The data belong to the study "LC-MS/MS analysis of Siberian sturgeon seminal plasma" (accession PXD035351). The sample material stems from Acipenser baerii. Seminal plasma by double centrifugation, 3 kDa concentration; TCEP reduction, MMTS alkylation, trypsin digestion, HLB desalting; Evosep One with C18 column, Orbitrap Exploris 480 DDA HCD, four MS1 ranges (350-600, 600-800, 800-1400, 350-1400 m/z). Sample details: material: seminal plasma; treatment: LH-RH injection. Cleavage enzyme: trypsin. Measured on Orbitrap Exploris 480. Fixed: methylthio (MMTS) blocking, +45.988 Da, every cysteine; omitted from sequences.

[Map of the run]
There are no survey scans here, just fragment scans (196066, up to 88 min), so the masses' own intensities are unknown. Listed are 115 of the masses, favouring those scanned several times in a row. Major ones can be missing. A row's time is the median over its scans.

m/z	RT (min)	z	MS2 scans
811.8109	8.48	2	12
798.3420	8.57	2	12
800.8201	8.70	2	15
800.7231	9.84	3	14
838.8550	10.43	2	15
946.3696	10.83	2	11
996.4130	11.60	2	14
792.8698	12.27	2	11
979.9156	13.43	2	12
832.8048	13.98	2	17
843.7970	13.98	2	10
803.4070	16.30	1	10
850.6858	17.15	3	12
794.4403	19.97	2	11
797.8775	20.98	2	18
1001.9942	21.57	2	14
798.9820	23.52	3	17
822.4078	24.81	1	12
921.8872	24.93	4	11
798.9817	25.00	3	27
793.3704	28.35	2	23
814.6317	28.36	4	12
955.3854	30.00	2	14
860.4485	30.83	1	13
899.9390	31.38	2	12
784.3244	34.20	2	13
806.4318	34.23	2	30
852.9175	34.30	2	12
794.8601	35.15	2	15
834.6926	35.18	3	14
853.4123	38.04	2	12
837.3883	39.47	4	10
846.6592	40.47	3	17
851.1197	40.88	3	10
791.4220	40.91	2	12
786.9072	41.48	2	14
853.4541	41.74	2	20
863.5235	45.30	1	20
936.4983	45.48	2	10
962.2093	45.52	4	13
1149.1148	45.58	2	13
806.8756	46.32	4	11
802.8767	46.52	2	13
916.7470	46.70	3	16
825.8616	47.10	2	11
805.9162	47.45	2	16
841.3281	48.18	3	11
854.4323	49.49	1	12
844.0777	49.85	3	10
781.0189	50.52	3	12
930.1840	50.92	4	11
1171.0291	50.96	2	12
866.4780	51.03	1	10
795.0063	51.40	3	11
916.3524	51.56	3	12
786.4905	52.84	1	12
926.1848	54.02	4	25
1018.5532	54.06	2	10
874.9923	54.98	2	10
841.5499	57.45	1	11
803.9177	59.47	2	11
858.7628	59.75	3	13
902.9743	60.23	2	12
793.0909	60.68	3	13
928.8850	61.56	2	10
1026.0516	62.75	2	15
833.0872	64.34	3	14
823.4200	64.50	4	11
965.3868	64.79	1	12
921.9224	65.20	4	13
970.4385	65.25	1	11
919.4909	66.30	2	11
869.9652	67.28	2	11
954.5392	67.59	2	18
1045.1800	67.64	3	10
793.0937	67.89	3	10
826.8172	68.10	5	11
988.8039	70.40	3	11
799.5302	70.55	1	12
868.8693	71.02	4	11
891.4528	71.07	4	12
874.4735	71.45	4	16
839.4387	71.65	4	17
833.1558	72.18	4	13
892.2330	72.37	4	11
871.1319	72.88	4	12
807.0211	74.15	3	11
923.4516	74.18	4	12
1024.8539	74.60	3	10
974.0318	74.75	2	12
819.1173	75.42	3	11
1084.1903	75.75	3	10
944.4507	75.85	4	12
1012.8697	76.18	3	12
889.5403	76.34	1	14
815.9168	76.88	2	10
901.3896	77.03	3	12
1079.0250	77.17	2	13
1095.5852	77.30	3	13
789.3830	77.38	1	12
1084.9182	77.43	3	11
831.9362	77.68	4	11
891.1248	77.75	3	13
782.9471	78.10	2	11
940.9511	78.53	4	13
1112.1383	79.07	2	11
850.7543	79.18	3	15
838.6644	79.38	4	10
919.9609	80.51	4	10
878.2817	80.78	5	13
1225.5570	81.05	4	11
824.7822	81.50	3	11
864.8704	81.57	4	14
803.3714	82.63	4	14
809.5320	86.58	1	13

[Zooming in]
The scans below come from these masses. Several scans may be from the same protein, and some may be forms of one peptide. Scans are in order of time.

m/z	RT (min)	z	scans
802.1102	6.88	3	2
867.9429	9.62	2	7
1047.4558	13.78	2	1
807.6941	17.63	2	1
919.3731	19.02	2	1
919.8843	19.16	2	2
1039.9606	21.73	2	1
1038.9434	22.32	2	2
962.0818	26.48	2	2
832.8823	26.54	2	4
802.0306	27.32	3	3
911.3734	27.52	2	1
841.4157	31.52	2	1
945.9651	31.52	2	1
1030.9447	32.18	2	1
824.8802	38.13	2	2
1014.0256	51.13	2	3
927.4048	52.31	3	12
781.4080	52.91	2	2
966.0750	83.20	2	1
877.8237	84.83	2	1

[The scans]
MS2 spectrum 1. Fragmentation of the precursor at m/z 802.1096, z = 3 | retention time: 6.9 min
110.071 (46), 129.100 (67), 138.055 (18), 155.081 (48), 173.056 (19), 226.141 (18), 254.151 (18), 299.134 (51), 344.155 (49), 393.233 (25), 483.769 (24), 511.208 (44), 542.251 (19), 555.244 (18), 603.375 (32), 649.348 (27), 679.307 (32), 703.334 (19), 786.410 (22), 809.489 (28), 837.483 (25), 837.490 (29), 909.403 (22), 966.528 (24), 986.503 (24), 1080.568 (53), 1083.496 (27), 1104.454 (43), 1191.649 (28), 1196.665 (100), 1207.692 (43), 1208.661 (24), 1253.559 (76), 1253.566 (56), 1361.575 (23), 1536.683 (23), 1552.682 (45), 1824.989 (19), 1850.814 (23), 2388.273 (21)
Annotation: y6 649.348, y7 786.410, y11 1196.665, b3 393.233, b5 603.375, b7 837.483, b8 966.528, b8 2+ 483.769, b9 1080.568, b10 1208.661, b10-NH3 1191.649, b16-H2O 1824.989, a7 809.489, imm H 110.071
ID: VHRPLPHENKPLSLHSVQTSK
Chance of being right: 0.90
From: Cystatin-B (EOD39_17489, A0A444V3A7, Acipenser ruthenus)

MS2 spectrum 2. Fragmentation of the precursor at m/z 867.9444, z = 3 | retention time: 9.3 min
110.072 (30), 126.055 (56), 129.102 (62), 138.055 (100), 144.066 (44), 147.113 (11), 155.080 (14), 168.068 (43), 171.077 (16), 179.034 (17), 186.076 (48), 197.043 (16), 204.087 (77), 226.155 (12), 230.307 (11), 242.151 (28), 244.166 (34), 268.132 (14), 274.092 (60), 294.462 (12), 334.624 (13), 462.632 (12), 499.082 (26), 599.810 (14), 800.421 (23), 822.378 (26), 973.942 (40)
Annotation: -
ID: not identified

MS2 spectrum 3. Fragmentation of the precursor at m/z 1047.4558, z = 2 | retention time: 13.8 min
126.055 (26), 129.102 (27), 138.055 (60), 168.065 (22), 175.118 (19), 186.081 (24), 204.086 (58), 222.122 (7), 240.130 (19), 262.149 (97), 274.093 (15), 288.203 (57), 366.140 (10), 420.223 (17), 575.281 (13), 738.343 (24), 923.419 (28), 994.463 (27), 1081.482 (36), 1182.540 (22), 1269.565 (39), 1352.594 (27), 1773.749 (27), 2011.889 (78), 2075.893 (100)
Annotation: y1 175.118, y2 288.203, y5 575.281, y6 738.343, y8 923.419, y9 994.463, y10 1081.482, y11 1182.540, y12 1269.565, b3 420.223, y16-CH4SO 1773.749, b2-NH3 240.130
ID: QKYEEM[+15.9949]STSAGQYGDDLR
Chance of being right: 0.99
From: Keratin type IIE (krt2, Q7SYF6, Acipenser baerii) (or a close relative)

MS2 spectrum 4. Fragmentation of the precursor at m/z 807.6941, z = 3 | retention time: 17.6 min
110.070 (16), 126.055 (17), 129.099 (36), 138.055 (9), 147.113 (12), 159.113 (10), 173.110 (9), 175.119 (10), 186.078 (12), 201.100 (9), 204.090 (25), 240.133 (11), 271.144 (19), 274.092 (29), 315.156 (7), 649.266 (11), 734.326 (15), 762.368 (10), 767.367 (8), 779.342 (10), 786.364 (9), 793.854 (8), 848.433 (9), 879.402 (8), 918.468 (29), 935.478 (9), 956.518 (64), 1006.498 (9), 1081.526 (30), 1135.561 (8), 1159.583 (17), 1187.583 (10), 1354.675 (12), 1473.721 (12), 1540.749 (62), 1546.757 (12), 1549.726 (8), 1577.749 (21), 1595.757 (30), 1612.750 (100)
Annotation: y1 147.113, y8 918.468, y9 1081.526, y15 1612.750, y15-NH3 1595.757, b2-NH3 240.133
ID: QKYEEMSTSAGQYGDDLRNTK
Chance of being right: 0.60
From: Keratin type IIE (krt2, Q7SYF6, Acipenser baerii) (or a close relative), if the peptide is right

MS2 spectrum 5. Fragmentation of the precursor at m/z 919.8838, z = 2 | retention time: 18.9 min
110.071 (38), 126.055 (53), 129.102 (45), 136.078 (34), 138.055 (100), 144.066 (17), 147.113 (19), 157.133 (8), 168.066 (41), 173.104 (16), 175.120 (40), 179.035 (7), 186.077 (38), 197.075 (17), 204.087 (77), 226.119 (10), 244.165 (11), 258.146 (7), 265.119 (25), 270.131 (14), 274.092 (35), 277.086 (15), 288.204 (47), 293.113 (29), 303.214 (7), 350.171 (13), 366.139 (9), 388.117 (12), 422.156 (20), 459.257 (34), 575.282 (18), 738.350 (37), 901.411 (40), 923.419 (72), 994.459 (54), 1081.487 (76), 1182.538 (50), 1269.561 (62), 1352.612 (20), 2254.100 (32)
Annotation: y1 175.120, y2 288.204, y5 575.282, y6 738.350, y8 923.419, y9 994.459, y10 1081.487, y11 1182.538, y12 1269.561, b2 293.113, b3 422.156, y13-CH4SO 1352.612, a2 265.119, internal-EM[+15.9949] 277.086, imm Y 136.078
ID: YEEM[+15.9949]STSAGQYGDDLR selected as M+1
Chance of being right: 0.99
From: Keratin type IIE (krt2, Q7SYF6, Acipenser baerii) (or a close relative)

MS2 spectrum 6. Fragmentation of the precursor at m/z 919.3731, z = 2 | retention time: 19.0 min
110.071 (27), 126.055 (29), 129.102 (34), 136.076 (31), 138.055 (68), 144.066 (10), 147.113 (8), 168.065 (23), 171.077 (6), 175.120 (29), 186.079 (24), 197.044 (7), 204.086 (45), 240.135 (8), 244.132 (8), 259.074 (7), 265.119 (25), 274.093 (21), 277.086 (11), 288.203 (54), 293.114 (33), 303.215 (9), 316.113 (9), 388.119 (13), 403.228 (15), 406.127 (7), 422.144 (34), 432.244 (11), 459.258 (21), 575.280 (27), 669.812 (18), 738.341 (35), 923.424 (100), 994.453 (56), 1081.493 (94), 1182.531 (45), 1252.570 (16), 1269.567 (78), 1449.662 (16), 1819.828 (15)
Relative to scan 3, this peptide measures about 256.17 Da lighter. The peaks in common include scan 3's y2, y5, y6, y8, y9, y10, y11 and y12.
Annotation: y1 175.120, y2 288.203, y3 403.228, y5 575.280, y6 738.341, y8 923.424, y9 994.453, y10 1081.493, y11 1182.531, y12 1269.567, b2 293.114, a2 265.119, internal-EM[+15.9949]-H2O 259.074, internal-EM[+15.9949] 277.086, internal-EEM[+15.9949]-H2O 388.119, internal-EEM[+15.9949] 406.127, imm Y 136.076
ID: YEEM[+15.9949]STSAGQYGDDLR
Chance of being right: 0.90
From: Keratin type IIE (krt2, Q7SYF6, Acipenser baerii) (or a close relative)

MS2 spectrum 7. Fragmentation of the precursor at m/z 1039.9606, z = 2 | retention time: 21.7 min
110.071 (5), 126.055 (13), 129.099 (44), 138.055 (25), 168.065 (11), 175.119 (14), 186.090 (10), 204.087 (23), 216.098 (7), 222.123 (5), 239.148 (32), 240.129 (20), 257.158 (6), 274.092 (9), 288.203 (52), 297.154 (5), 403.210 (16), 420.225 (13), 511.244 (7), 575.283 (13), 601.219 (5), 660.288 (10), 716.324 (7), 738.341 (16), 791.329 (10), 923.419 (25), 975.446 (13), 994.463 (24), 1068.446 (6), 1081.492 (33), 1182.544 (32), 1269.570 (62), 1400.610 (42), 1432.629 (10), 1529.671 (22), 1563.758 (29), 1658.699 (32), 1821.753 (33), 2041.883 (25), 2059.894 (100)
Annotation: y1 175.119, y2 288.203, y5 575.283, y6 738.341, y8 923.419, y9 994.463, y10 1081.492, y11 1182.544, y12 1269.570, y13 1400.610, y14 1529.671, y15 1658.699, y16 1821.753, y17 2+ 975.446, b2 257.158, b3 420.225, b2-H2O 239.148, b5-H2O 660.288, b6-H2O 791.329, internal-SAG 216.098
ID: QKYEEMSTSAGQYGDDLR selected as M+1
Chance of being right: 0.99
From: Keratin type IIE (krt2, Q7SYF6, Acipenser baerii) (or a close relative)

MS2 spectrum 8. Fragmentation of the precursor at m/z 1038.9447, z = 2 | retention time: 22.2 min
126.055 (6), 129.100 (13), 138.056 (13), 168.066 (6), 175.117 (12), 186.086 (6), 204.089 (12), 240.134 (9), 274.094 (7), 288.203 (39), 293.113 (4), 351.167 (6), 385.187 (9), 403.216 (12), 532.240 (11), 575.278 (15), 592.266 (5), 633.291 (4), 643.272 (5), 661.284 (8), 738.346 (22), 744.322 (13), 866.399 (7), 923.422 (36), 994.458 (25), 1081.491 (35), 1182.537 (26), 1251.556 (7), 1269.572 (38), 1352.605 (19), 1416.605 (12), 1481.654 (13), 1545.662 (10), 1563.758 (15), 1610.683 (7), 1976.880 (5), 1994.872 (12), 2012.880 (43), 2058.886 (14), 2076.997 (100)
Against scan 3, the neutral mass is about 17.02 Da lighter. The peaks in common include scan 3's y2, y5, y6, y8, y9, y10, y11 and y12.
Annotation: y1 175.117, y2 288.203, y5 575.278, y6 738.346, y7 866.399, y8 923.422, y9 994.458, y10 1081.491, y11 1182.537, y12 1269.572, y13 1416.605, y14 1545.662, b2 240.134, b4 532.240, b5 661.284, y12-H2O 1251.556, y13-CH4SO 1352.605, y14-CH4SO 1481.654, y15-CH4SO 1610.683, b3-H2O 385.187, b5-H2O 643.272, b6-CH4SO 744.322, a5 633.291, internal-GQ 186.086, internal-YE 293.113
ID: [-17.0265]-QKYEEM[+15.9949]STSAGQYGDDLR
Chance of being right: 0.99
From: Keratin type IIE (krt2, Q7SYF6, Acipenser baerii) (or a close relative)

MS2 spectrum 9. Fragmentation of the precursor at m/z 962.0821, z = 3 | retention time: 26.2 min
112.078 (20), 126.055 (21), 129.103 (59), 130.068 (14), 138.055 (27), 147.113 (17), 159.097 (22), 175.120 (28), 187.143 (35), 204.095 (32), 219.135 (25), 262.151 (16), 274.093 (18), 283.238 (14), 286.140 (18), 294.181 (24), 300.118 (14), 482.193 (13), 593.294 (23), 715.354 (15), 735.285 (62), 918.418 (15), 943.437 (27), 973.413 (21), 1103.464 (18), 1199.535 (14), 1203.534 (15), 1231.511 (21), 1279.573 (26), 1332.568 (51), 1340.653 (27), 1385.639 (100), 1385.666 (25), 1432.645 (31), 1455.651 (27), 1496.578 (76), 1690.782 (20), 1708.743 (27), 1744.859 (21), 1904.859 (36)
Annotation: -
ID: no confident match

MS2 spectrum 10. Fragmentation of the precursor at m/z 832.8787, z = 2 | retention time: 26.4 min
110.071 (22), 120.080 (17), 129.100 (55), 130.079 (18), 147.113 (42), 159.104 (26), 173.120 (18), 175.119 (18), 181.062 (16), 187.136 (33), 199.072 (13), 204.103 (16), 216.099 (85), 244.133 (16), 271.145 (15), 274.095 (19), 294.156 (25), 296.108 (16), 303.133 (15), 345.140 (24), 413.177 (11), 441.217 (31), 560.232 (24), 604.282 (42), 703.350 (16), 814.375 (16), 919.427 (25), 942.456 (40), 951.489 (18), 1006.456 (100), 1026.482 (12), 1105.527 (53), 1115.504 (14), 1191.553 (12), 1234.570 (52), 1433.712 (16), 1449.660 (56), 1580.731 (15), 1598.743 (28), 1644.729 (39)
Annotation: y1 147.113, y3 441.217, y4 604.282, y5 703.350, y7 919.427, y8 1006.456, y9 1105.527, y10 1234.570, y12 1449.660, b2 216.099, b3 303.133, b5 560.232, y8-CH4SO 942.456, b2-NH3 199.072, b4-H2O 413.177, internal-SQE 345.140, imm F 120.080
ID: SQSQEVSSEVYFM[+15.9949]K
Chance of being right: 0.99
From: ubiquitinyl hydrolase 1 (EOD39_11750, A0A444UN06, Acipenser ruthenus)

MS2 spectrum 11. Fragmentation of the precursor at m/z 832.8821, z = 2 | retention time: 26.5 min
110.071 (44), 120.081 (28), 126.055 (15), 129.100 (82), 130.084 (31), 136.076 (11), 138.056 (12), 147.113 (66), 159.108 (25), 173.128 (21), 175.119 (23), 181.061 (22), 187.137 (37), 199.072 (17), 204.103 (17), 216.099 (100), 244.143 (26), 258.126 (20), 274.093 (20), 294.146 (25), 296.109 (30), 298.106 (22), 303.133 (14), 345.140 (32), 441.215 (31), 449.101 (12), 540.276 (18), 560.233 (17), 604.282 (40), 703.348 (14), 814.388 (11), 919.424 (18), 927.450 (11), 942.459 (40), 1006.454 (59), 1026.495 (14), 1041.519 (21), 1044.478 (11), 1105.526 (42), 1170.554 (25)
The same precursor as scan 10 and at about the same time. Recurring here: that scan's b5, y1, y3, y4, y5, y7, y8 and y9.
Annotation: y1 147.113, y2 294.146, y3 441.215, y4 604.282, y5 703.348, y7 919.424, y8 1006.454, y9 1105.526, b2 216.099, b3 303.133, b5 560.233, y1-NH3 130.084, y6-H2O 814.388, y8-CH4SO 942.459, y9-CH4SO 1041.519, b2-NH3 199.072, internal-SQE 345.140, imm F 120.081, imm Y 136.076
ID: SQSQEVSSEVYFM[+15.9949]K
Chance of being right: 0.99
From: ubiquitinyl hydrolase 1 (EOD39_11750, A0A444UN06, Acipenser ruthenus)

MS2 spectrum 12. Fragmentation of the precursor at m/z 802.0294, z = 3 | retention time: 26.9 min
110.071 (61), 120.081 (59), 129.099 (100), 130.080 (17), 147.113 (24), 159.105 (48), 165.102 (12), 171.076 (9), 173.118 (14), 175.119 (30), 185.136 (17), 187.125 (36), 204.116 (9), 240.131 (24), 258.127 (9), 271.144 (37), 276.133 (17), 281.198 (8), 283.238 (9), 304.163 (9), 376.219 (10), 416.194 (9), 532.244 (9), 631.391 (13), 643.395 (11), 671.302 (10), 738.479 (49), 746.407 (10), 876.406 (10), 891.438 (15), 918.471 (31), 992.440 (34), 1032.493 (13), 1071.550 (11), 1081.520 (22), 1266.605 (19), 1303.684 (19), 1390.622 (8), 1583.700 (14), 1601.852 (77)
Annotation: y1 147.113, y5 631.391, y6 746.407, y8 918.471, y9 1081.520, y11 1266.605, b2 240.131, b4 532.244, y18-H2O 2+ 992.440
ID: [-17.0265]-QKYEEMSTSAGQYGDDLRNTK
Chance of being right: 0.90
From: Keratin type IIE (krt2, Q7SYF6, Acipenser baerii) (or a close relative)

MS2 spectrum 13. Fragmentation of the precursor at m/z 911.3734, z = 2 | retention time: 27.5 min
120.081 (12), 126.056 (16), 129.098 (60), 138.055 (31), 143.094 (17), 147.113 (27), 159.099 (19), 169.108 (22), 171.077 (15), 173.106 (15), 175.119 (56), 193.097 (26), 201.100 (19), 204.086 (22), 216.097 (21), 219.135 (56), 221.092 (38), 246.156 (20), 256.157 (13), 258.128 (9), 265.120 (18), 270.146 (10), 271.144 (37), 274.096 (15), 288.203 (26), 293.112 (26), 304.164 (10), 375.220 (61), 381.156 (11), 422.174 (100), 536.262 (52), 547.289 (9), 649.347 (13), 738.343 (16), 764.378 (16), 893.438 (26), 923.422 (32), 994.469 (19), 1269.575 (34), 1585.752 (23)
Against scan 6, this peptide measures about 16.00 Da lighter. Shared peaks include scan 6's b2, y1, y2, y6, y8, y9 and y12.
Annotation: y1 175.119, y2 288.203, y6 738.343, y8 923.422, y9 994.469, y12 1269.575, b2 293.112, a2 265.120, internal-SAG 216.097
ID: YEEMSTSAGQYGDDLR
Chance of being right: 0.90
From: Keratin type IIE (krt2, Q7SYF6, Acipenser baerii) (or a close relative)

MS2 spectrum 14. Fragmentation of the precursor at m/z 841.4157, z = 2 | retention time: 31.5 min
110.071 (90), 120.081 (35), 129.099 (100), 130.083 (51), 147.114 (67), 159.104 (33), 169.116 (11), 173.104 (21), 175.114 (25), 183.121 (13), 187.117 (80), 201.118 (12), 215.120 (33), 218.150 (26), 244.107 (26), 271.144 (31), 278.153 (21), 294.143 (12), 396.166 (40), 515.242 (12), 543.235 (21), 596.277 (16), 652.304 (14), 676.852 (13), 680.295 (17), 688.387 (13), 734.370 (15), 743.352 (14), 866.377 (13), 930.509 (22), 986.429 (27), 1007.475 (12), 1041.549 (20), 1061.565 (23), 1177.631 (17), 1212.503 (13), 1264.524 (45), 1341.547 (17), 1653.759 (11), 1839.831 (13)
Annotation: y1 147.114, y2 218.150, y6 688.387, y8 930.509, y9 1061.565, y12 2+ 676.852, y13 2+ 734.370
ID: DVDGAYMNKVELEAK
Chance of being right: 0.90
From: Keratin type IIE (krt2, Q7SYF6, Acipenser baerii) (or a close relative)

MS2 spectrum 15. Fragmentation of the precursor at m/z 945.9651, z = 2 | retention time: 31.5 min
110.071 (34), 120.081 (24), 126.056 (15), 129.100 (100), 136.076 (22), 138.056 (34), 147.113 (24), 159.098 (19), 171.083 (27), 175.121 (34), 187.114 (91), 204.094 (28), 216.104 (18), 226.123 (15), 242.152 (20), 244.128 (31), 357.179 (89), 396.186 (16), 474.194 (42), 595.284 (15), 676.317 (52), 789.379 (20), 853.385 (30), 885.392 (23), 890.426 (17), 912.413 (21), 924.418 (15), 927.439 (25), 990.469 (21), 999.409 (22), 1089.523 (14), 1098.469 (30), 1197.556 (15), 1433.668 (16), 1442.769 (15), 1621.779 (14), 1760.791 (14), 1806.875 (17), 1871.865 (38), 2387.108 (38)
Annotation: y1 147.113, y8 990.469, y9 1089.523, y12 1433.668, imm F 120.081, imm Y 136.076
ID: IKSQSQEVSSEVYFMK selected as M+1
Chance of being right: 0.65
Competing matches: IKSQ[+0.9840]SQEVSSEVYFMK (0.10)
From: ubiquitinyl hydrolase 1 (EOD39_11750, A0A444UN06, Acipenser ruthenus), if the peptide is right

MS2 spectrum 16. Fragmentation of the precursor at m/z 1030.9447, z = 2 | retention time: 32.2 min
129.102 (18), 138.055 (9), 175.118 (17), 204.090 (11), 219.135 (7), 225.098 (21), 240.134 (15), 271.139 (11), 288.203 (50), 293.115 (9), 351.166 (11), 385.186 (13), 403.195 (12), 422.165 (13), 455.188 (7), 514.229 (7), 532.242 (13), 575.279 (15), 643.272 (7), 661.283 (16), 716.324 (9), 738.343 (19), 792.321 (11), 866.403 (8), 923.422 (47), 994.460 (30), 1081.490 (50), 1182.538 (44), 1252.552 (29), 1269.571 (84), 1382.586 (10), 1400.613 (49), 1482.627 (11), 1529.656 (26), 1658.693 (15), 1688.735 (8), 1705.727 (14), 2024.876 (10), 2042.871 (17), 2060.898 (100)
Compared with scan 8, the neutral mass is about 16.00 Da lighter. Recurring here: that scan's y5, y6, y7, y8, y9, y10, y11 and y12. Moved by the same mass: that scan's y13 to 1400.613, y14 to 1529.656.
Annotation: y1 175.118, y2 288.203, y5 575.279, y6 738.343, y7 866.403, y8 923.422, y9 994.460, y10 1081.490, y11 1182.538, y12 1269.571, y13 1400.613, y14 1529.656, b2 240.134, b3 403.195, b4 532.242, b5 661.283, b6 792.321, y12-NH3 1252.552, b3-H2O 385.186, b4-H2O 514.229, b5-H2O 643.272, parent 2060.898, internal-YE 293.115
ID: [-17.0265]-QKYEEMSTSAGQYGDDLR
Chance of being right: 0.99
From: Keratin type IIE (krt2, Q7SYF6, Acipenser baerii) (or a close relative)

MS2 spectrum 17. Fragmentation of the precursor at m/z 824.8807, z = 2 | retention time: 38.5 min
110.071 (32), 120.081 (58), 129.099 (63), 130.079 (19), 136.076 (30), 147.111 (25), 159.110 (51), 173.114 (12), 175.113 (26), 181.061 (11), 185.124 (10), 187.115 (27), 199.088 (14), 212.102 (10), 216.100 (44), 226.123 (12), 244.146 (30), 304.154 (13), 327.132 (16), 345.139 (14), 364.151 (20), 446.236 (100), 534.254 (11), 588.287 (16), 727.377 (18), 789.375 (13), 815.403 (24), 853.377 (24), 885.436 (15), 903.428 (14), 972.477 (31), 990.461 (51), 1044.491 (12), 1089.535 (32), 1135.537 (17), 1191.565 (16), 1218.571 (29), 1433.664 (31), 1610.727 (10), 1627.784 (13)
Compared with scan 10, the neutral mass is about 16.00 Da lighter. The peaks in common include scan 10's b2 and y1. Moved by the same mass: scan 10's y4 to 588.287, y7 to 903.428, y8 to 990.461, y9 to 1089.535, y10 to 1218.571.
Annotation: y1 147.111, y4 588.287, y7 903.428, y8 990.461, y9 1089.535, y10 1218.571, y12 1433.664, b2 216.100, internal-SQE-H2O 327.132, internal-SQE 345.139, imm F 120.081, imm Y 136.076
ID: SQSQEVSSEVYFMK
Chance of being right: 0.99
From: ubiquitinyl hydrolase 1 (EOD39_11750, A0A444UN06, Acipenser ruthenus)

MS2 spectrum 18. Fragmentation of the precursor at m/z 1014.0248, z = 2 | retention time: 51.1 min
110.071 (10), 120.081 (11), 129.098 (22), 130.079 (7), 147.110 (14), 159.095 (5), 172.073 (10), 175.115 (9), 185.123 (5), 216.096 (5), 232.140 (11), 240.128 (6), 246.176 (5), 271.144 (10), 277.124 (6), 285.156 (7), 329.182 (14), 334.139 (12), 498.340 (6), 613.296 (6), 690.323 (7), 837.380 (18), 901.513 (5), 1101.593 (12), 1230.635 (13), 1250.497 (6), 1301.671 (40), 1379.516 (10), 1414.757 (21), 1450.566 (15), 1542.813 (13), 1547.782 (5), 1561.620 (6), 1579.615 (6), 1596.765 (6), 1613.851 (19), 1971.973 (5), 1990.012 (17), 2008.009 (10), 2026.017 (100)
Annotation: y8 901.513, y10 1101.593, y11 1230.635, y12 1301.671, y13 1414.757, y14 1542.813, y15 1613.851, b2 172.073, b3 285.156, b6 613.296
ID: GNLEAQIAEAEERGELAVK
Chance of being right: 0.99
From: Keratin type IIE (krt2, Q7SYF6, Acipenser baerii) (or a close relative)

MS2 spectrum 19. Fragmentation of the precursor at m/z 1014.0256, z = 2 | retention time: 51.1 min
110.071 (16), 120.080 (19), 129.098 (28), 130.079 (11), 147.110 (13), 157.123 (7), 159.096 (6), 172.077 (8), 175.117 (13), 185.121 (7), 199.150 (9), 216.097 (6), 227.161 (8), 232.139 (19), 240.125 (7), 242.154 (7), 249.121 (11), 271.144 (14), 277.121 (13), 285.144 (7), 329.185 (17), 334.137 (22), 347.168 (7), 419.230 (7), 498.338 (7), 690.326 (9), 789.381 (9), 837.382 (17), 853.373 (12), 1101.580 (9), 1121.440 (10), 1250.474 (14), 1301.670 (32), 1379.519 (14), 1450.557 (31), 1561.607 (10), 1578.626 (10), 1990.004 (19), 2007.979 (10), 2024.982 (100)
Annotation: y1 147.110, y10 1101.580, y12 1301.670
ID: GNLEAQIAEAEERGELAVK
Chance of being right: 0.60
From: Keratin type IIE (krt2, Q7SYF6, Acipenser baerii) (or a close relative), if the peptide is right

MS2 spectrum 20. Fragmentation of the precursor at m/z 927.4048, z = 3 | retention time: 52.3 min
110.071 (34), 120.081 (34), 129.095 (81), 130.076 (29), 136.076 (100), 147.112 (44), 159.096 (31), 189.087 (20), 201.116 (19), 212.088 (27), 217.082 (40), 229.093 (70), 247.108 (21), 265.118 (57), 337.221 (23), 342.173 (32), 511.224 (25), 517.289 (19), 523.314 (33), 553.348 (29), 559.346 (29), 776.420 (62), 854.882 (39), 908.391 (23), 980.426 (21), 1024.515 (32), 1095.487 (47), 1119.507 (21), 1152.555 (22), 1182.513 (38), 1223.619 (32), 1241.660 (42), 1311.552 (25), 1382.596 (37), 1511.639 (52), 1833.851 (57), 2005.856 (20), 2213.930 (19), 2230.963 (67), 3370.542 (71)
Annotation: -
ID: not identified

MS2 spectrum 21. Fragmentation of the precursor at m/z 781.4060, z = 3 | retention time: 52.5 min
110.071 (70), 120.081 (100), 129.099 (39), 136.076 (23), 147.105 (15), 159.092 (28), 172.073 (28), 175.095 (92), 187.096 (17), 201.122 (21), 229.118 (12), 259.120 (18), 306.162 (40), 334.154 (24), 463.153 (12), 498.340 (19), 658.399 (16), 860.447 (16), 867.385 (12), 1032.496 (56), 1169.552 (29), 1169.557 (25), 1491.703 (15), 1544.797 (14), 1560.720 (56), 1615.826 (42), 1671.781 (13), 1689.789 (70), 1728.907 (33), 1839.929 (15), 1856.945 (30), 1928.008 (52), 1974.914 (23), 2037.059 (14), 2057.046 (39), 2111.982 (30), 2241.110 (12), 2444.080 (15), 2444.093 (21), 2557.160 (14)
Annotation: y14 1544.797, y15 1615.826, y16 1728.907, y18 1928.008, y19 2057.046, b2 172.073, y2-NH3 201.122, y17-NH3 1839.929
ID: GNLEAQIAEAEERGELAVKDAK selected as M+1
Chance of being right: 0.80

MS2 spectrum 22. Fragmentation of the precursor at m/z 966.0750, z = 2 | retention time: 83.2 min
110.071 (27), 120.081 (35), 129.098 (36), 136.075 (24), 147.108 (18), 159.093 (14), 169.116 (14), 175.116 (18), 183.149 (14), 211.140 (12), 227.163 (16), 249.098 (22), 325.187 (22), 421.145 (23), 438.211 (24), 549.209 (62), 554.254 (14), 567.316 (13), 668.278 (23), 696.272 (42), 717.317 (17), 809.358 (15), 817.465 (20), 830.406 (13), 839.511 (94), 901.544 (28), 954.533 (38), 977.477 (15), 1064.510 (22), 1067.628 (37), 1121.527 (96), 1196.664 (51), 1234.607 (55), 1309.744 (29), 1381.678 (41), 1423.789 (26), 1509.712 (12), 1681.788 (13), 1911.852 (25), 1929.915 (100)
Annotation: y1 175.116, y7 839.511, y8 954.533, y9 1067.628, y10 1196.664, y11 1309.744, y12 1423.789, y14 2+ 817.465, internal-PLN 325.187, internal-PLNLE 567.316
ID: LLAPLNLEIDPNIQVIR
Chance of being right: 0.99
From: Keratin type IIE (krt2, Q7SYF6, Acipenser baerii) (or a close relative)

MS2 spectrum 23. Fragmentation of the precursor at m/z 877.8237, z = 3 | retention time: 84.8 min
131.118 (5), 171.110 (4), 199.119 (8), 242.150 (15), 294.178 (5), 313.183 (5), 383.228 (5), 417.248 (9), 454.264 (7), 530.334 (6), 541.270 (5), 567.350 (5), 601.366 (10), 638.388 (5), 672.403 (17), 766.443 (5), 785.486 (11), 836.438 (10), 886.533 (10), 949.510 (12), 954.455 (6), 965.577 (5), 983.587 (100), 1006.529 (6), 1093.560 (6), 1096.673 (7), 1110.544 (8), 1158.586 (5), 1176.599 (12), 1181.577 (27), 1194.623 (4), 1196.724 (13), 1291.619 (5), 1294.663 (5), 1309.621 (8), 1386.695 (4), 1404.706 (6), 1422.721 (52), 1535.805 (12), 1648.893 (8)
Annotation: y4 417.248, y5 530.334, y6 601.366, y7 672.403, y8 785.486, y9 886.533, y10 983.587, y11 1096.673, b2 242.150, b3 313.183, b9 949.510, b10 1006.529, b11 1093.560, b14 1422.721, b15 1535.805, b16 1648.893, y10-H2O 965.577, b12-H2O 1176.599, b14-H2O 1404.706, internal-PTIA 383.228, internal-PTIAA 454.264, internal-PTIAAL 567.350
ID: IQAGVTHELGSTLDLLPTIAALAQAK
Chance of being right: 0.75

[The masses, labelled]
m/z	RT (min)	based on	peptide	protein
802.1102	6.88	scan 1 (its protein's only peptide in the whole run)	VHRPLPHENKPLSLHSVQTSK	Cystatin-B (A0A444V3A7) (rests on one peptide)
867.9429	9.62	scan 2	unknown	-
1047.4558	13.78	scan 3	QKYEEM[+15.9949]STSAGQYGDDLR	krt2 (or a close relative)
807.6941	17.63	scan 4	QKYEEMSTSAGQYGDDLRNTK (uncertain)	krt2 (or a close relative), if the peptide is right
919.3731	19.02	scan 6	YEEM[+15.9949]STSAGQYGDDLR	krt2 (or a close relative)
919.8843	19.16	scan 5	YEEM[+15.9949]STSAGQYGDDLR selected as M+1	krt2 (or a close relative)
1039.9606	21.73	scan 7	QKYEEMSTSAGQYGDDLR selected as M+1	krt2 (or a close relative)
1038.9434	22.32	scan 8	[-17.0265]-QKYEEM[+15.9949]STSAGQYGDDLR	krt2 (or a close relative)
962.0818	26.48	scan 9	unknown	-
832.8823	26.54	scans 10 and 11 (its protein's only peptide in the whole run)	SQSQEVSSEVYFM[+15.9949]K	ubiquitinyl hydrolase 1 (A0A444UN06) (rests on one peptide)
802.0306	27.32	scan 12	[-17.0265]-QKYEEMSTSAGQYGDDLRNTK	krt2 (or a close relative)
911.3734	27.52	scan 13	YEEMSTSAGQYGDDLR	krt2 (or a close relative)
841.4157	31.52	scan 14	DVDGAYMNKVELEAK	krt2 (or a close relative)
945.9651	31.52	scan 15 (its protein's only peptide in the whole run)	IKSQSQEVSSEVYFMK selected as M+1 (uncertain)	ubiquitinyl hydrolase 1 (A0A444UN06), if the peptide is right (rests on one peptide)
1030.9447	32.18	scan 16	[-17.0265]-QKYEEMSTSAGQYGDDLR	krt2 (or a close relative)
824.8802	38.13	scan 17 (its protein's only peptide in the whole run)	SQSQEVSSEVYFMK	ubiquitinyl hydrolase 1 (A0A444UN06) (rests on one peptide)
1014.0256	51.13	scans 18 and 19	GNLEAQIAEAEERGELAVK	krt2 (or a close relative)
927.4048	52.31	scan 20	unknown	-
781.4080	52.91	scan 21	GNLEAQIAEAEERGELAVKDAK selected as M+1 (uncertain)	-
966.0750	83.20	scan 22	LLAPLNLEIDPNIQVIR	krt2 (or a close relative)
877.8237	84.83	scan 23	IQAGVTHELGSTLDLLPTIAALAQAK (uncertain)	-

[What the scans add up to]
- Scans 3, 5, 6, 7, 8, 12, 13, 14, 16, 18 and 22: 6 peptides of Keratin type IIE (krt2, Q7SYF6, Acipenser baerii). These scans cover residues 60-76, 187-201, 272-292 and 317-335 of its 487 residues. Scans 4 and 19 may belong here too.